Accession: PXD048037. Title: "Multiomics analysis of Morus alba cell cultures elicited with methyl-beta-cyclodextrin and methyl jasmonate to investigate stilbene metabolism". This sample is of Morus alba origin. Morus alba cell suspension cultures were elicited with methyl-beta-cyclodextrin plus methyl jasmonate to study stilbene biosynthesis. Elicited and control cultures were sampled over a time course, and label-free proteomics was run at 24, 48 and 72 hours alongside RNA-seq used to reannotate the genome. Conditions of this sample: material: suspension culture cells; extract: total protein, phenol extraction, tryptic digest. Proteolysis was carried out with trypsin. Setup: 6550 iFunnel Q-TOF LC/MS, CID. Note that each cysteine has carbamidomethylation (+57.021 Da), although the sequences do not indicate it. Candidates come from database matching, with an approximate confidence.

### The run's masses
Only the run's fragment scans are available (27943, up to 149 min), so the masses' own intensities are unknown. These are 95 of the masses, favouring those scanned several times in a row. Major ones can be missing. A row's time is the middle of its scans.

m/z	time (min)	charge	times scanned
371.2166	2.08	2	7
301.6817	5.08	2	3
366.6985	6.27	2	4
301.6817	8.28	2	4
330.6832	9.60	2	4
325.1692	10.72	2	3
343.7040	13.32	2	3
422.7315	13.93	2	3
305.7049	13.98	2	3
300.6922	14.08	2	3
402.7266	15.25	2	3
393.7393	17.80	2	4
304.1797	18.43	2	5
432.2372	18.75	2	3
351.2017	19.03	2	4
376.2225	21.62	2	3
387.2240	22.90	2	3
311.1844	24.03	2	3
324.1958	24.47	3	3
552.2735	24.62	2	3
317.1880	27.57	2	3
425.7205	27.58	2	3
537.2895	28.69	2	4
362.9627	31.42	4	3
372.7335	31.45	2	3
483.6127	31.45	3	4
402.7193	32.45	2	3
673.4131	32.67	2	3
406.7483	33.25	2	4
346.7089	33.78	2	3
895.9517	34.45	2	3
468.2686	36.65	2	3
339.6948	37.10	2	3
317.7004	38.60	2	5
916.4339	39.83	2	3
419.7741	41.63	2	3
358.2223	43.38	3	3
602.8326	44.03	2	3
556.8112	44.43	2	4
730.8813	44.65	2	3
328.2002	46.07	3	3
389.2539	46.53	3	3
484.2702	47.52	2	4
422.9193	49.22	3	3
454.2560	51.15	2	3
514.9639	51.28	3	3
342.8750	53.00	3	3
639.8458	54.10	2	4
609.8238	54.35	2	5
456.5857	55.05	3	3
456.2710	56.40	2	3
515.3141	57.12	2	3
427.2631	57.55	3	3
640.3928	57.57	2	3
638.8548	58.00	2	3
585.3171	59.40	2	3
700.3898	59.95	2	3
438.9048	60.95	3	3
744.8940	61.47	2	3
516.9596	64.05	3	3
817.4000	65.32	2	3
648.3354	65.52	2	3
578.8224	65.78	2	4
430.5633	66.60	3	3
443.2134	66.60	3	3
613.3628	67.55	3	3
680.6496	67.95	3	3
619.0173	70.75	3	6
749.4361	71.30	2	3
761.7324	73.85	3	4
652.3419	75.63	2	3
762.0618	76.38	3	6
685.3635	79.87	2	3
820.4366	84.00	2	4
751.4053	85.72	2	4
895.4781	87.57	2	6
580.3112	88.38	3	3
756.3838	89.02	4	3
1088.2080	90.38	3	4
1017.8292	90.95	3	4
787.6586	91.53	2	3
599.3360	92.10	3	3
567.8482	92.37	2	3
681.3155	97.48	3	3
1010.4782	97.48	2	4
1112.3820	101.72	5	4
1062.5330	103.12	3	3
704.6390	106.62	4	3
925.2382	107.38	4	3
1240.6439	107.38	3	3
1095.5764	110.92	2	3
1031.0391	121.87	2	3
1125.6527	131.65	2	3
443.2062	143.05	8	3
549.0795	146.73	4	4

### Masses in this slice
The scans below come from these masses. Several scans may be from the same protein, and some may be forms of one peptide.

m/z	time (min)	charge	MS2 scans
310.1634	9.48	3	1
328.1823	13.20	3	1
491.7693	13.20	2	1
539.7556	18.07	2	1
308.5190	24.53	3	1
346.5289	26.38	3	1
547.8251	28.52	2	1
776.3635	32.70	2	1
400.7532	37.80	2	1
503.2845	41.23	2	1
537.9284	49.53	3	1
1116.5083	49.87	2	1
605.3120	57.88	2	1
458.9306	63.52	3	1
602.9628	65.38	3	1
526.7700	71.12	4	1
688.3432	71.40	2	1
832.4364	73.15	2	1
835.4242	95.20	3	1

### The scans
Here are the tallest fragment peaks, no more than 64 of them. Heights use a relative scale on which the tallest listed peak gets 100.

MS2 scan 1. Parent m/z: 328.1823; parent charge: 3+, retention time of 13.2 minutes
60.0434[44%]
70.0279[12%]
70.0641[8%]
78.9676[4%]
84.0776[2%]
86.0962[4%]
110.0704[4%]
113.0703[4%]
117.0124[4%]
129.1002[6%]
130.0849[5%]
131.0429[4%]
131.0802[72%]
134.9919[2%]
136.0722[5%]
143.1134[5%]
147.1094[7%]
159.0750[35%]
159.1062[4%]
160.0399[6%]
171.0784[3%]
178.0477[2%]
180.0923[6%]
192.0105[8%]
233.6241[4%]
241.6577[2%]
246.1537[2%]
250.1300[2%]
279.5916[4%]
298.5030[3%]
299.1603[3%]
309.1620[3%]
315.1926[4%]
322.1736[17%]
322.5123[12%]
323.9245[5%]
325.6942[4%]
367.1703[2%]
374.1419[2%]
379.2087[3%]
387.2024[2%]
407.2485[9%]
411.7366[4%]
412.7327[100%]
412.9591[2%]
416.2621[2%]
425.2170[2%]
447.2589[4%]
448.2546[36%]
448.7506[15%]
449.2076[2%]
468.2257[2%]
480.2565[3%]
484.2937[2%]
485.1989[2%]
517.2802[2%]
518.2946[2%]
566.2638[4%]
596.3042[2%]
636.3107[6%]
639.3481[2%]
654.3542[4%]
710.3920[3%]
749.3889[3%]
Peak labels:
a1	60.04
immonium L/I	86.10
immonium H	110.07
y1-H2O	129.10
y1-NH3	130.08
a2	131.08
b2	159.08
b5^2	233.62
parent-H2O^3	322.17
parent-NH3^3	322.51
int AGLH	379.21
y7^2	412.73
y8^2	448.25
y5	654.35
Best candidate: SAGLHEQIK (confidence 70%)

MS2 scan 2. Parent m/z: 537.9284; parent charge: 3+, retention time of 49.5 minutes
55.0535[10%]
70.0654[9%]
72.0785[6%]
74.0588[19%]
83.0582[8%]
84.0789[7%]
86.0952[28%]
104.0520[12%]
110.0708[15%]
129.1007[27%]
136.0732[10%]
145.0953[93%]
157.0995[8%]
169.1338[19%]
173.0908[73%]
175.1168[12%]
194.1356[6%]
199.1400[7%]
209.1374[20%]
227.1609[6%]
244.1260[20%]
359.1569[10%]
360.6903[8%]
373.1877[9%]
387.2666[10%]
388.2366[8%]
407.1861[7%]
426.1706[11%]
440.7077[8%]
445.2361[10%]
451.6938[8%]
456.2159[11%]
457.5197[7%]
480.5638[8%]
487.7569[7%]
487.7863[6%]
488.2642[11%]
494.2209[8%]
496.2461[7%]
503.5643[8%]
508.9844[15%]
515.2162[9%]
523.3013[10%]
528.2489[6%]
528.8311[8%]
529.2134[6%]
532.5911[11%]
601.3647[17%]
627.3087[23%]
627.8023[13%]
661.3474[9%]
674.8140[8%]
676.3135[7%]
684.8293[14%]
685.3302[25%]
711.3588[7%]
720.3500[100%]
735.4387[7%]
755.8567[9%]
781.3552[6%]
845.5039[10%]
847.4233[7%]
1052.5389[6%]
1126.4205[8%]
Peak labels:
immonium V	72.08
a1	74.06
immonium K-NH3	84.08
immonium L/I	86.10
immonium M	104.05
immonium Y	136.07
a2	145.10
b2	173.09
y1	175.12
y3^2	194.14
b3	244.13
b4	359.16
y3	387.27
int DYK	407.19
y12^3	480.56
y5	601.36
y10^2	627.31
y11-NH3^2	676.31
y11^2	684.83
y12^2	720.35
y13^2	755.86
y7	847.42
b10	1126.42
Best candidate: TAADYKDDMDVVLR (confidence 99%)

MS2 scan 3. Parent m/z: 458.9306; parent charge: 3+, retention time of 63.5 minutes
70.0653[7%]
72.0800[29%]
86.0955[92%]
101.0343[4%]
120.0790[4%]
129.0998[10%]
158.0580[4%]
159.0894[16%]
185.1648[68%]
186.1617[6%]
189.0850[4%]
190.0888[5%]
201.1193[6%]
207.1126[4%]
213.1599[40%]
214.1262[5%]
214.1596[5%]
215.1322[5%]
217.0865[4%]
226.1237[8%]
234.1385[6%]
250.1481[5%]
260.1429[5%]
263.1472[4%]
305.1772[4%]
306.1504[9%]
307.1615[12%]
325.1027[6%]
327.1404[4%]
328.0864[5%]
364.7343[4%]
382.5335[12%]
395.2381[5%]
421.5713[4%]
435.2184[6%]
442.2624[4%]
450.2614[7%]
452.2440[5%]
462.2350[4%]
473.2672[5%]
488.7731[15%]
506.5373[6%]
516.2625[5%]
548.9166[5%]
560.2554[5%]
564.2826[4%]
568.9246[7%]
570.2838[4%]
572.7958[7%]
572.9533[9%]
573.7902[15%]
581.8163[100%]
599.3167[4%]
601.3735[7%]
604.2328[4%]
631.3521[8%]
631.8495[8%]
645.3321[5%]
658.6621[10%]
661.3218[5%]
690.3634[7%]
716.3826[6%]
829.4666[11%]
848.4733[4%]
Peak labels:
immonium P	70.07
immonium V	72.08
immonium L/I	86.10
immonium F	120.08
y1-H2O	129.10
immonium W	159.09
a2	185.16
b2	213.16
y2	234.14
y3	305.18
y5	473.27
y9^2	488.77
y10-H2O^2	572.80
y10^2	581.82
y6	601.37
y11^2	631.35
y11^2 iso1	631.85
y7	716.38
y8	829.47
Best candidate: LVWFLDKPAASK (confidence 99%)

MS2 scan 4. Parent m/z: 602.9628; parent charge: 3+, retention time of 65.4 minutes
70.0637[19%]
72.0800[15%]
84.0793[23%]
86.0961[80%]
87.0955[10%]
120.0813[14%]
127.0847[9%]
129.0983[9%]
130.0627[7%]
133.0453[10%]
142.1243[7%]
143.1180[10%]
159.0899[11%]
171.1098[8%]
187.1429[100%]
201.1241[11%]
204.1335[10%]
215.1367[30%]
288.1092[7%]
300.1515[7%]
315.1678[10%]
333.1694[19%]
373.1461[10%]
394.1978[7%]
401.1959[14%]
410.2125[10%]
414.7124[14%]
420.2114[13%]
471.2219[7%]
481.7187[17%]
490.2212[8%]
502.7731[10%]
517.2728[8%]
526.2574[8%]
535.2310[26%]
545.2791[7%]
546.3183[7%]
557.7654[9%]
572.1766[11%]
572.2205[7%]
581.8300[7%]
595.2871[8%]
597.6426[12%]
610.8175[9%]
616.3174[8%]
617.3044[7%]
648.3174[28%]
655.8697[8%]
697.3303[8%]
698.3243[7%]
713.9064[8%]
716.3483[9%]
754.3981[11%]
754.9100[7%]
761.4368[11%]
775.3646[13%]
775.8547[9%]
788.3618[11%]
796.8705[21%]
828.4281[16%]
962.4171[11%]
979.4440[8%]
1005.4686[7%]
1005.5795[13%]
Peak labels:
immonium K-NH3	84.08
immonium L/I	86.10
immonium W	159.09
a2	187.14
y2	204.13
b2	215.14
y3-H2O	315.17
int GEW	373.15
b4	401.20
y7^2	410.21
y4	420.21
y8-NH3^2	481.72
y8^2	490.22
y5	535.23
y6	648.32
b7-H2O	697.33
y14-NH3^2	788.36
y14^2	796.87
b8	828.43
y8-NH3	962.42
y8	979.44
Best candidate: TLGEWAGLCK[+43.0058]IDSEGK (confidence 90%)

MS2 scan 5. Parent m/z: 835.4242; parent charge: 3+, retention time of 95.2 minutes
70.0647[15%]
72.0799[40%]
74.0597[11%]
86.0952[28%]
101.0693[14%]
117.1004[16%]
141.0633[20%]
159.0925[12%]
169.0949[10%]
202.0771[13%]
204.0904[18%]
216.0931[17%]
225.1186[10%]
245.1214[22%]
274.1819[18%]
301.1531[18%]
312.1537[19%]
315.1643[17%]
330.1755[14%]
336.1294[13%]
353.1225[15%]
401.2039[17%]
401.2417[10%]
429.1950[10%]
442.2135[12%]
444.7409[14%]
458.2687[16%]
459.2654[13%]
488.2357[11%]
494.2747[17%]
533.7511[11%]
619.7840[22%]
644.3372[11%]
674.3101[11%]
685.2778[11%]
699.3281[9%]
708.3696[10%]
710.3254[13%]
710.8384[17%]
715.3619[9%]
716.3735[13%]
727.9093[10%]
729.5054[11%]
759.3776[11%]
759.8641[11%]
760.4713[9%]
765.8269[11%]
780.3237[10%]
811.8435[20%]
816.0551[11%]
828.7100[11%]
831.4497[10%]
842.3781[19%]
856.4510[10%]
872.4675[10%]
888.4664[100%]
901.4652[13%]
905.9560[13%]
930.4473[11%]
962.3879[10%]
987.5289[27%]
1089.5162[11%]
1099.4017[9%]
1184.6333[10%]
Peak labels:
immonium P	70.06
immonium V	72.08
immonium T	74.06
immonium L/I	86.10
immonium Q	101.07
immonium W	159.09
y2	274.18
b3-H2O	312.15
int VQS	315.16
b4	401.20
y7^2	444.74
y4	458.27
b5	488.24
y8^2	494.27
y11^2	644.34
b8-H2O	699.33
y12^2	708.37
y7	888.47
y8	987.53
b11	1089.52
Best candidate: LTDASSAASWVQSNVVPFWPSVR (confidence 90%)

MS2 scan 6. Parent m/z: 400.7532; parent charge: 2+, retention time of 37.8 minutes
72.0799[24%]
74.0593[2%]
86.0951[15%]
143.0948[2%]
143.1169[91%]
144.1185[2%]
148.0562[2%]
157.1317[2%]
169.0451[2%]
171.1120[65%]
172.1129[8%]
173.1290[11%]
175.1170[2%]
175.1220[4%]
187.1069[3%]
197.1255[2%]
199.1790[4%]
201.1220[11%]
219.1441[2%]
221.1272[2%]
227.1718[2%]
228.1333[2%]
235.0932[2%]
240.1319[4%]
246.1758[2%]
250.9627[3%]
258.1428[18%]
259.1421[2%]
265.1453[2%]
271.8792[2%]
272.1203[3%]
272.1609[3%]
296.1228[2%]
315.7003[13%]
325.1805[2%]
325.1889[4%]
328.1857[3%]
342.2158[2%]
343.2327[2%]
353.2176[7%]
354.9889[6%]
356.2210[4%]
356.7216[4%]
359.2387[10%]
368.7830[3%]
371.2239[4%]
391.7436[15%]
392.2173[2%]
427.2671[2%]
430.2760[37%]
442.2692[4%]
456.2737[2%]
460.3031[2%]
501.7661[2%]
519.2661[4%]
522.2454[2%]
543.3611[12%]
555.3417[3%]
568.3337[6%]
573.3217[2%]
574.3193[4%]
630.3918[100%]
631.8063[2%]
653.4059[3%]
Peak labels:
immonium V	72.08
immonium L/I	86.10
a2	143.12
a2 iso1	144.12
b2	171.11
int SL-CO	173.13
y1	175.12
int VS	187.11
int SL	201.12
b3-H2O	240.13
b3	258.14
int SLA	272.16
y6^2	315.70
y3-NH3	342.22
a4	343.23
b4-H2O	353.22
y7-NH3^2	356.72
y3	359.24
b4	371.22
parent-H2O^2	391.74
y4	430.28
b5	442.27
y5	543.36
b6	555.34
y6	630.39
Best candidate: AVSLAIAR (confidence 99%)

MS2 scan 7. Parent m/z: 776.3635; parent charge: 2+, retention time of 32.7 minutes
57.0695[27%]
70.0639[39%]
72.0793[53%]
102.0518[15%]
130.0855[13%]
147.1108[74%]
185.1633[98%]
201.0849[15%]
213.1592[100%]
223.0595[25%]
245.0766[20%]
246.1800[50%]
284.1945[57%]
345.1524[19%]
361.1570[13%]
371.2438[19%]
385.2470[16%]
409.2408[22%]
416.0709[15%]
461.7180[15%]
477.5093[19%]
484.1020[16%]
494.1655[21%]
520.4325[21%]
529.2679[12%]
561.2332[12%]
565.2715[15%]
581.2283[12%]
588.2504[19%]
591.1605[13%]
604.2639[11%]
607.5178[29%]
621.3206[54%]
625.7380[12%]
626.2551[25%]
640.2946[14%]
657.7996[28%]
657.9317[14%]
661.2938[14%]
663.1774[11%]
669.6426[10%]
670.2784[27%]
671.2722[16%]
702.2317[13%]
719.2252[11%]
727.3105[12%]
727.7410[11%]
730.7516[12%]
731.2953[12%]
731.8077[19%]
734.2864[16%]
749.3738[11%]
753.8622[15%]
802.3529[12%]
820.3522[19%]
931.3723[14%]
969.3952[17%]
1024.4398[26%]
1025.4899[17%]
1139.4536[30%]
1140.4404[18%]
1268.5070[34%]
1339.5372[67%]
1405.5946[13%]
Peak labels:
immonium P	70.06
immonium V	72.08
y1-NH3	130.09
y1	147.11
a2	185.16
int AE	201.08
b2	213.16
int ED	245.08
y2	246.18
b3	284.19
y3	409.24
y9-H2O^2	561.23
y5	621.32
y10-H2O^2	625.74
y10-NH3^2	626.26
y11^2	670.28
y6	749.37
b8	931.37
y8	1024.44
y9	1139.45
y10	1268.51
y11	1339.54
b12	1405.59
Best candidate: VLAEDCDQPDYVK (confidence 90%)

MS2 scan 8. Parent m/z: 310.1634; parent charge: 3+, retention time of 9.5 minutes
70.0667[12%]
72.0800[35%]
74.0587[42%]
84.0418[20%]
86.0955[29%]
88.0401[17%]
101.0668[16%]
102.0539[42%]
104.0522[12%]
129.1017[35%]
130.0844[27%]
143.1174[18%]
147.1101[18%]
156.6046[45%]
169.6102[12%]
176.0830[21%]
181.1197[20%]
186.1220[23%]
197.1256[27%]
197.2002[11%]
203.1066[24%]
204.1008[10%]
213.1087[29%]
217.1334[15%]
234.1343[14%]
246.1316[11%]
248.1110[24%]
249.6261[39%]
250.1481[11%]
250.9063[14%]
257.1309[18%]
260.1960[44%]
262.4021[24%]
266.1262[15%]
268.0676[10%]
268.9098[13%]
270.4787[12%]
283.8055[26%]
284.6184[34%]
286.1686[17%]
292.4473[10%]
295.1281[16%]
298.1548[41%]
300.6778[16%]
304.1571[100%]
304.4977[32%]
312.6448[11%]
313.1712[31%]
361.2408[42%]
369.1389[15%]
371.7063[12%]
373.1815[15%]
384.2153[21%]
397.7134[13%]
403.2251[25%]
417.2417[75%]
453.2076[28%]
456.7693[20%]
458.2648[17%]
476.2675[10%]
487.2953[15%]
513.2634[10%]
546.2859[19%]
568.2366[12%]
Peak labels:
immonium V	72.08
y1^2	74.06
immonium L/I	86.10
y1-H2O	129.10
y1-NH3	130.08
y1	147.11
y2	260.20
b5^2	284.62
parent-H2O^3	304.16
y3	361.24
b4	453.21
y4-H2O	458.26
y4	476.27
b5	568.24
Best candidate: THDVDTIK (confidence 90%)

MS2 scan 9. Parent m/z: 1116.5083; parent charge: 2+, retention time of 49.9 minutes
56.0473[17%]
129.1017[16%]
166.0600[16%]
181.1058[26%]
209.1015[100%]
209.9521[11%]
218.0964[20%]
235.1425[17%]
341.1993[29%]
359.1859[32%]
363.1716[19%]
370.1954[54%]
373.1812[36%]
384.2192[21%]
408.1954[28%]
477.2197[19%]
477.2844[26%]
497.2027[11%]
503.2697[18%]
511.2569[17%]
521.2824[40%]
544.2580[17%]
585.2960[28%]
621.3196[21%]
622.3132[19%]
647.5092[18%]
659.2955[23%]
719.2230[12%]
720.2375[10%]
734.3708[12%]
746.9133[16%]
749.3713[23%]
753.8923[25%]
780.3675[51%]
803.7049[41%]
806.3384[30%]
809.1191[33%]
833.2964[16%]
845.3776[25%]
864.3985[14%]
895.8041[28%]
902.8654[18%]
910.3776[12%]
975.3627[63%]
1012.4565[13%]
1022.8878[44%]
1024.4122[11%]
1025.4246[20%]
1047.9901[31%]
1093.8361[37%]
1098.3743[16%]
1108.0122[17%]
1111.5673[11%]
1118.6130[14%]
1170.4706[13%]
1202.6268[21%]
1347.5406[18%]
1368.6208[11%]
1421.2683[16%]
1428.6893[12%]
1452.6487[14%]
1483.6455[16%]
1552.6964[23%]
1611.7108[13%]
Peak labels:
y1-H2O	129.10
a2	181.11
b2	209.10
int AAQL	384.22
b4	408.20
b5-H2O	503.27
b5	521.28
y5	621.32
y6	749.37
b7	780.37
b14^2	806.34
y7	864.40
y17^2	1012.46
y18^2	1047.99
parent-NH3^2	1108.01
b12	1368.62
y12	1452.65
b13	1483.65
b14	1611.71
Best candidate: HAAQLCVLAEDCDQPDYVK (confidence 90%)

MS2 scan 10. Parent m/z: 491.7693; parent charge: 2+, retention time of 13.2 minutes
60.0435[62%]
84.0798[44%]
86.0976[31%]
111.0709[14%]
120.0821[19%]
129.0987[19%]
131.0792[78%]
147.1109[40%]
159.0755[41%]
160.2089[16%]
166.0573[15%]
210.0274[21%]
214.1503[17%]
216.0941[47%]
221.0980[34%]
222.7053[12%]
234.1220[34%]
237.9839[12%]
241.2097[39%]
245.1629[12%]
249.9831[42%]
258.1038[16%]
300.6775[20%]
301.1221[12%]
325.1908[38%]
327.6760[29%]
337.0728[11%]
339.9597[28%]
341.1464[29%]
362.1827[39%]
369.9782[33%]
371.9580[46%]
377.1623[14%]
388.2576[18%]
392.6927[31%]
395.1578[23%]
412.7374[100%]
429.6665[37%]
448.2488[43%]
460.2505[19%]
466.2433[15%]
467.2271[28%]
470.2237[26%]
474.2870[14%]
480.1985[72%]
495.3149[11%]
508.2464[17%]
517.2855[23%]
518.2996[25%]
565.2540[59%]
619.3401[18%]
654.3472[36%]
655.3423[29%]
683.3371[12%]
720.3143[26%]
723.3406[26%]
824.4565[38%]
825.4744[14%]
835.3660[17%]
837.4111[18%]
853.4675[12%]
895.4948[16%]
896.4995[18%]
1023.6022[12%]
Peak labels:
a1	60.04
immonium K-NH3	84.08
immonium L/I	86.10
a2	131.08
y1	147.11
b2	159.08
b3	216.09
y5^2	327.68
y3	388.26
y7^2	412.74
y8^2	448.25
b5	466.24
int LHEQ	508.25
y4	517.29
y5	654.35
b7	723.34
y7	824.46
y8	895.49
y8 iso1	896.50
Best candidate: SAGLHEQIK (confidence 99%)

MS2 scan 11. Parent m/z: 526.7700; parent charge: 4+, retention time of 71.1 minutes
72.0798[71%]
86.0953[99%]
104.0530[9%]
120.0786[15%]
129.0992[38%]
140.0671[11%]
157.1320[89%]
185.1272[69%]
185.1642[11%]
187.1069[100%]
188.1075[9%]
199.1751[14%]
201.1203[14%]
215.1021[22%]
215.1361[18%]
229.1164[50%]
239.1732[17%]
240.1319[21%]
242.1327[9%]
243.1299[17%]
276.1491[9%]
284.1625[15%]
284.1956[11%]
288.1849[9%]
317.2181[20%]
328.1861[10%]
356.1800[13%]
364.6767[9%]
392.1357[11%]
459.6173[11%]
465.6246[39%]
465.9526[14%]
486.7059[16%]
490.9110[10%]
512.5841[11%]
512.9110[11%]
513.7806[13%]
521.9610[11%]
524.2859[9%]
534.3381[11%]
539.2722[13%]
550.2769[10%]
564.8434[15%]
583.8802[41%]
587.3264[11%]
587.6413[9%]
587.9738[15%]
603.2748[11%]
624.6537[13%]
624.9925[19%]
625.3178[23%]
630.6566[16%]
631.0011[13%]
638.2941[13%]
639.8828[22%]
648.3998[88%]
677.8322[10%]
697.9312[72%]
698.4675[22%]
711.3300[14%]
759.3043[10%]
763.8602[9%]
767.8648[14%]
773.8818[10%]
Peak labels:
immonium V	72.08
immonium L/I	86.10
immonium M	104.05
immonium F	120.08
a2	187.11
b2	215.10
b10-H2O^2	539.27
y15^3	587.64
y15^3 iso1	587.97
y16^3	630.66
y12^2	711.33
y13^2	767.86
Best candidate: DVELLISHGMTHSFYLNK (confidence 60%)

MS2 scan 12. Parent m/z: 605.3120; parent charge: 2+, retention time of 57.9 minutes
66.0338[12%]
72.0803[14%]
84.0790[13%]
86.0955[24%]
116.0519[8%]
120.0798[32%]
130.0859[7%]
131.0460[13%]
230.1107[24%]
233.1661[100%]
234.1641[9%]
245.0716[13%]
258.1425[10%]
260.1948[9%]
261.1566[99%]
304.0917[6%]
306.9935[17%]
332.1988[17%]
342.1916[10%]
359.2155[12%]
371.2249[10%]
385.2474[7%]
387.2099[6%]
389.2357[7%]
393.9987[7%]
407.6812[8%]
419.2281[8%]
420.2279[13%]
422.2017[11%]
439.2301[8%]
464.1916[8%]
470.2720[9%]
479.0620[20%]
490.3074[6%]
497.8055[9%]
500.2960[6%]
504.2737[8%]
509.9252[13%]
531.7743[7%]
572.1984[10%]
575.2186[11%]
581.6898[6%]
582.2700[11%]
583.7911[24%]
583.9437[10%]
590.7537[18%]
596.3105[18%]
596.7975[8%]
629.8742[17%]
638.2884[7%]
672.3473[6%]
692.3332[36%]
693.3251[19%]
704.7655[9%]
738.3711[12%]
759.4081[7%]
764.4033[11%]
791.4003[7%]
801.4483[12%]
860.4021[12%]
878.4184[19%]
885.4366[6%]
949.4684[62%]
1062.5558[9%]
Peak labels:
immonium V	72.08
immonium L/I	86.10
immonium F	120.08
y1-NH3	130.09
a2	233.17
int ASV	258.14
y2	260.19
b2	261.16
b3	332.20
y3-H2O	371.22
y3	389.24
b4	419.23
b5-H2O	500.30
y4	504.27
y10^2	531.77
parent-H2O^2	596.31
parent-NH3^2	596.80
y6	692.33
y7	791.40
y8-H2O	860.40
y8	878.42
y9	949.47
y10	1062.56
Best candidate: FLASVGMDELK (confidence 99%)

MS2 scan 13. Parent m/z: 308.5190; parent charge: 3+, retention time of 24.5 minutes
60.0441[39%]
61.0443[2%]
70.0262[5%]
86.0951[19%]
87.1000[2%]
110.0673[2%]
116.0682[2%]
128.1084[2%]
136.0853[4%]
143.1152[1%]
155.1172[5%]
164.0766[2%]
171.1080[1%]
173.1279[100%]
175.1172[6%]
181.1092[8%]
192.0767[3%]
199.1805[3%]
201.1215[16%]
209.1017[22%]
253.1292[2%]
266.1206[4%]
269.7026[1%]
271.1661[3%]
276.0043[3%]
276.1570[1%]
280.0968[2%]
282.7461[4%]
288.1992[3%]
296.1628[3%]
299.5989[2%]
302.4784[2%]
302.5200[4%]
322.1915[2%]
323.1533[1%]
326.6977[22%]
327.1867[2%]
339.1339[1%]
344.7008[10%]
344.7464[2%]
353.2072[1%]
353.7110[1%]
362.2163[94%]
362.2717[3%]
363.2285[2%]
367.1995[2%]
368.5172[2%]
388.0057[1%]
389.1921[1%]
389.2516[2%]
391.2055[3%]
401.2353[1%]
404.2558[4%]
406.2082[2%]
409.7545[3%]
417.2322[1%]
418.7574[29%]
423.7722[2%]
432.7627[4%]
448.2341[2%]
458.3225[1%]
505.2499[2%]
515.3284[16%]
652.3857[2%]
Peak labels:
a1	60.04
immonium L/I	86.10
immonium L/I iso1	87.10
a2	173.13
y1	175.12
int AH-CO	181.11
b2	201.12
int AH	209.10
b6-H2O^2	253.13
y2	288.20
parent-H2O^3	302.52
y6^2	326.70
y7^2	362.22
b4-H2O	391.21
y8^2	418.76
b5-H2O	448.23
b6-H2O	505.25
y5	515.33
y6	652.39
Best candidate: SLAHGGLIR (confidence 99%)

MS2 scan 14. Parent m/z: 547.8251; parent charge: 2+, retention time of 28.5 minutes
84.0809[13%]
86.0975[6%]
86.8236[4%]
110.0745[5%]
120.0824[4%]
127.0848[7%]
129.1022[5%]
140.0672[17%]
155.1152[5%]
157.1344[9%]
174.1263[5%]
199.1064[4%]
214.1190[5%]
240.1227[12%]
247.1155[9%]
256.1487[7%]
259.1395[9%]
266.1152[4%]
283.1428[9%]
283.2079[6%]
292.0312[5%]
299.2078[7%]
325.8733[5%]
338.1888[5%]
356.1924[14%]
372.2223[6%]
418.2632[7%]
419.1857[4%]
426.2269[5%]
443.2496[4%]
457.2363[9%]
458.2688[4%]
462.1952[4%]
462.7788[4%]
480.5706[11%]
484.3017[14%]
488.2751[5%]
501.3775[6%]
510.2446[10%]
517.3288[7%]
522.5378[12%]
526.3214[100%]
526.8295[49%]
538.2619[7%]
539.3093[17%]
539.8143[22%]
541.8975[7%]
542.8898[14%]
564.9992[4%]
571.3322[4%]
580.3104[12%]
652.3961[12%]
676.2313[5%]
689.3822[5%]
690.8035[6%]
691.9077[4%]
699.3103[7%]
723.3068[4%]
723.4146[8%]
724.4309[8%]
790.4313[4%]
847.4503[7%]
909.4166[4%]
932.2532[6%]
Peak labels: none made
Best candidate: no peptide assigned

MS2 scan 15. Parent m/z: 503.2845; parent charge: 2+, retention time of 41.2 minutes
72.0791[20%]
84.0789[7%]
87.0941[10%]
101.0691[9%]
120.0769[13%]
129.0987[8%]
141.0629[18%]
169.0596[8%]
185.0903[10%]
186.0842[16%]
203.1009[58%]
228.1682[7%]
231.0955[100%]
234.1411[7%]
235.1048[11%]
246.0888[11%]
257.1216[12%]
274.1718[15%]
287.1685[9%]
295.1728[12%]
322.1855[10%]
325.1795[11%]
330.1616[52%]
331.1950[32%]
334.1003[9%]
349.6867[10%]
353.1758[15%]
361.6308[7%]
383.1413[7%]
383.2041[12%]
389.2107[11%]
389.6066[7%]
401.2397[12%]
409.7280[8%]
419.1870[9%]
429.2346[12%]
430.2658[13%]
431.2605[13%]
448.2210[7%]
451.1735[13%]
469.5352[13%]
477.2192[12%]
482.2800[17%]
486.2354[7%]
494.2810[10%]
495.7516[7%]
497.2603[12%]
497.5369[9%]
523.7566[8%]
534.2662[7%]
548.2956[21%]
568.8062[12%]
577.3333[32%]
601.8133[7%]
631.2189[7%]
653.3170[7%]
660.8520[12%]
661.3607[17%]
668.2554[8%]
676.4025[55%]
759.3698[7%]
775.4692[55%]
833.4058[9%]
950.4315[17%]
Peak labels:
immonium V	72.08
int PS	185.09
a2	203.10
b2	231.10
y2	234.14
b3	330.16
y3	331.20
a4	401.24
b4	429.23
y4	430.27
parent-H2O^2	494.28
y5	577.33
y6	676.40
y7	775.47
Best candidate: TEVVFVPSK (confidence 99%)

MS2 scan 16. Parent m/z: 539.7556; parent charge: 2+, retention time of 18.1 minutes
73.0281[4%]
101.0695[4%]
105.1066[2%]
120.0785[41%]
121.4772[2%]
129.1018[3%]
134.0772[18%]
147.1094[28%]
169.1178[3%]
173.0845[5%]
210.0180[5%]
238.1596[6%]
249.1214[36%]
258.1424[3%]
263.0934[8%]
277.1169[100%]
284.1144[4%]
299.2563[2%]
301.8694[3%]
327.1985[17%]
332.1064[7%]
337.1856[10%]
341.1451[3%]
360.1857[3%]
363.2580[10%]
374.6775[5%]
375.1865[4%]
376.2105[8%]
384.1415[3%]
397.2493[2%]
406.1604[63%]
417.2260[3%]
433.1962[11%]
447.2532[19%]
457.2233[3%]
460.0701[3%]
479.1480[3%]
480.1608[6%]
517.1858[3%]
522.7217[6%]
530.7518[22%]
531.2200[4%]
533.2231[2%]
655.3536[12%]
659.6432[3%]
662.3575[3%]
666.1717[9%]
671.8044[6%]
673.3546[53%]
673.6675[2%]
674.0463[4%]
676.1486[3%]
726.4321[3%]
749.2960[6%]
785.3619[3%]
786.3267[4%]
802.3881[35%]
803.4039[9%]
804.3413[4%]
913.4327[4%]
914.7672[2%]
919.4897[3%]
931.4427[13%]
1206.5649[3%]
Peak labels:
immonium Q	101.07
immonium F	120.08
y1-H2O	129.10
a2	249.12
y2-NH3	258.14
b2	277.12
y6^2	337.19
b3	406.16
y4	447.25
y8-H2O^2	457.22
parent-H2O^2	530.75
y6-H2O	655.35
y6	673.35
y7-NH3	785.36
b7-H2O	786.33
y7	802.39
b7	804.34
y8-H2O	913.43
y8	931.44
Best candidate: FEEPEATQK (confidence 99%)

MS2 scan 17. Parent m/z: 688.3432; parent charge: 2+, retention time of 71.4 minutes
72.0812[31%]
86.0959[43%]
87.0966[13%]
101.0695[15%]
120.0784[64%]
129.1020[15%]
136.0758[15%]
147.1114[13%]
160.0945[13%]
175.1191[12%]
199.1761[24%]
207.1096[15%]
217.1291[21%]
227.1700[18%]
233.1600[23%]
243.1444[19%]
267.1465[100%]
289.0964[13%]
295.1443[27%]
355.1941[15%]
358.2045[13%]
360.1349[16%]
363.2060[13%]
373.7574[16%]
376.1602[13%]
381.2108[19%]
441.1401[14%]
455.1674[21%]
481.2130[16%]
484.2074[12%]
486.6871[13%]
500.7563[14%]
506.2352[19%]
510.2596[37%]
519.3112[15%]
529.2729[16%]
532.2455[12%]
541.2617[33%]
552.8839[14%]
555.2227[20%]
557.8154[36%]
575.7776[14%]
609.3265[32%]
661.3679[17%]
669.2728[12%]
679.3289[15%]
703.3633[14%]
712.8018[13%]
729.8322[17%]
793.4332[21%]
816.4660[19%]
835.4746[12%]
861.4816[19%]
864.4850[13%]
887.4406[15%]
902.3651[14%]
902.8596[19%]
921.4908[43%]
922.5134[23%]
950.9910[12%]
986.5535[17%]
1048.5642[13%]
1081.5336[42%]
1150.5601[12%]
Peak labels:
immonium V	72.08
immonium L/I	86.10
immonium F	120.08
y1-H2O	129.10
y1	147.11
a2	267.15
int CGA	289.10
b2	295.14
y3-H2O	363.21
y3	381.21
b3	455.17
y4	510.26
y10^2	541.26
y5	609.33
parent-H2O^2	679.33
y7	793.43
y8	864.49
y9	921.49
y10	1081.53
Best candidate: FFCGAALVEFSK (confidence 99%)

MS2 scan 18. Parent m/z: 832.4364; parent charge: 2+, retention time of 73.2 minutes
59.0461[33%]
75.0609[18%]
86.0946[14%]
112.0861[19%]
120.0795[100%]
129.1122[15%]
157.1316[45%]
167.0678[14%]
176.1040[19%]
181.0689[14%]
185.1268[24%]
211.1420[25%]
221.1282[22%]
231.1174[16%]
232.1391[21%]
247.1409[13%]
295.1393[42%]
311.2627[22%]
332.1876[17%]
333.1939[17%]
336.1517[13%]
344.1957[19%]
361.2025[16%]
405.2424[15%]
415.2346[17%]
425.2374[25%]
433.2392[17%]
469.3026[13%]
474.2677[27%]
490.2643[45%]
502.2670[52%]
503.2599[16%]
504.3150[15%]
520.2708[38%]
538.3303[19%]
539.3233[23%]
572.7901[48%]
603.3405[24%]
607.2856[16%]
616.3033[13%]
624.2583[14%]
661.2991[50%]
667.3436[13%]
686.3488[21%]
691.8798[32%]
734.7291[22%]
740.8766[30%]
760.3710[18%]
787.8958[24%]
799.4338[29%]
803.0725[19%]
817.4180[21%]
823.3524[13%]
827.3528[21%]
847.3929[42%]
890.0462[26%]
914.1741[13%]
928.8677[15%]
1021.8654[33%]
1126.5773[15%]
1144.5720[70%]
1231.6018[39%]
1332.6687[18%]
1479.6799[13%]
Peak labels:
immonium L/I	86.09
immonium R-NH3	112.09
immonium F	120.08
immonium R	129.11
a2	157.13
b2	185.13
y2	232.14
int FTS	336.15
b4-H2O	415.23
b4	433.24
b5-H2O	502.27
b5	520.27
y10^2	572.79
y11^2	616.30
y5	661.30
b7-H2O	686.35
y6	760.37
y14-H2O^2	787.90
b8-H2O	799.43
y7	847.39
y10-H2O	1126.58
y10	1144.57
y11	1231.60
y12	1332.67
Best candidate: ALFTSPSISVWDQGR (confidence 90%)

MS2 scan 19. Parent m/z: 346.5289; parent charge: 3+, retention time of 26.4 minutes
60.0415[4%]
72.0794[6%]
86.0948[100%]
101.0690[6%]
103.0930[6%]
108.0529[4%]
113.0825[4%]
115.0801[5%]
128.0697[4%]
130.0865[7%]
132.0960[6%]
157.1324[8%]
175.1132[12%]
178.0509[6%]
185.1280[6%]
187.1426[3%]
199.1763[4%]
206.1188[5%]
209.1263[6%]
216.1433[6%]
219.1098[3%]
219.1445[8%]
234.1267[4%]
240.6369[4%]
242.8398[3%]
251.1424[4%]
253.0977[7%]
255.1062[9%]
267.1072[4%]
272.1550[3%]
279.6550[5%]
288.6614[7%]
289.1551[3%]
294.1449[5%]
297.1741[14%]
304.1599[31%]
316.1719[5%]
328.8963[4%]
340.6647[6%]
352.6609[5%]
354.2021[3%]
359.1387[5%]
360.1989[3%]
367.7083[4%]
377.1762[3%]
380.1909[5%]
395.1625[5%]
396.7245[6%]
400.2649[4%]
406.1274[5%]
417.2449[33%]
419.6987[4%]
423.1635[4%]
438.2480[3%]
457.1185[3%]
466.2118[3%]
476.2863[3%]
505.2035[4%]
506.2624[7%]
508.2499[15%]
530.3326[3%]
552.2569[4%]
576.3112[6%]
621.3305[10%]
Peak labels:
immonium L/I	86.09
immonium Q	101.07
y3^2	209.13
int HE	267.11
y2	304.16
b6^2	367.71
b3	380.19
int HEQ	395.16
y3	417.24
b4	508.25
y4	530.33
b5	621.33
Best candidate: LHEQLLER (confidence 90%)

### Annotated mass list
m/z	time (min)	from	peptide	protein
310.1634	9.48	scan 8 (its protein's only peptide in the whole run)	THDVDTIK	Uncharacterized protein (W9SB48) (rests on one peptide)
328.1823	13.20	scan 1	SAGLHEQIK (uncertain)	glucan endo-1,3-beta-D-glucosidase (V5XWU1), if the peptide is right
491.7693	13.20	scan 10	SAGLHEQIK	glucan endo-1,3-beta-D-glucosidase (V5XWU1)
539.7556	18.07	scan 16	FEEPEATQK	La-like protein (W9RMR2)
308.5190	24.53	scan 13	SLAHGGLIR	40S ribosomal protein S12 (W9R0I8)
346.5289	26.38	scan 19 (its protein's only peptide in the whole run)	LHEQLLER	VPS37 C-terminal domain-containing protein (W9RGK0) (rests on one peptide)
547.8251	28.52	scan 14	not assigned	-
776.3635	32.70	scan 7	VLAEDCDQPDYVK	40S ribosomal protein S12 (W9R0I8)
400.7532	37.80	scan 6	AVSLAIAR	Proteasome subunit beta (W9S9W3)
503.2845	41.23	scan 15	TEVVFVPSK	Mitochondrial import inner membrane translocase subunit TIM44 (W9RRU8)
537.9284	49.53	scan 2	TAADYKDDMDVVLR	La-like protein (W9RMR2)
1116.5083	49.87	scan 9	HAAQLCVLAEDCDQPDYVK	40S ribosomal protein S12 (W9R0I8)
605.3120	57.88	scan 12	FLASVGMDELK	Pleckstrin homology domain-containing family A member 8 (W9SBM5)
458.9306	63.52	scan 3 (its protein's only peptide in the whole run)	LVWFLDKPAASK	Probable 6-phosphogluconolactonase (W9QW99) (rests on one peptide)
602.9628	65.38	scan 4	TLGEWAGLCK[+43.0058]IDSEGK	40S ribosomal protein S12 (W9R0I8)
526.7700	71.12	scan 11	DVELLISHGMTHSFYLNK (uncertain)	Putative carboxylesterase 6 (W9RTE1), if the peptide is right
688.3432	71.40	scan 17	FFCGAALVEFSK	La-like protein (W9RMR2)
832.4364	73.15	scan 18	ALFTSPSISVWDQGR	glucan endo-1,3-beta-D-glucosidase (V5XWU1)
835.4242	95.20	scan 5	LTDASSAASWVQSNVVPFWPSVR	glucan endo-1,3-beta-D-glucosidase (V5XWU1)

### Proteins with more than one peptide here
- Scans 2, 16 and 17: 3 peptides of La-like protein (L484_007270, W9RMR2, Morus notabilis). These scans cover residues 156-167, 330-343 and 372-380 of its 480 residues.
- Scans 4, 7, 9 and 13: 4 peptides of 40S ribosomal protein S12 (L484_013506, W9R0I8, Morus notabilis). These scans cover residues 35-43, 55-73 and 94-109 of its 141 residues.
- Scans 5, 10 and 18: 3 peptides of glucan endo-1,3-beta-D-glucosidase (V5XWU1, Morus alba). These scans cover residues 88-110, 145-153 and 218-232 of its 342 residues. Scan 1 may belong here too.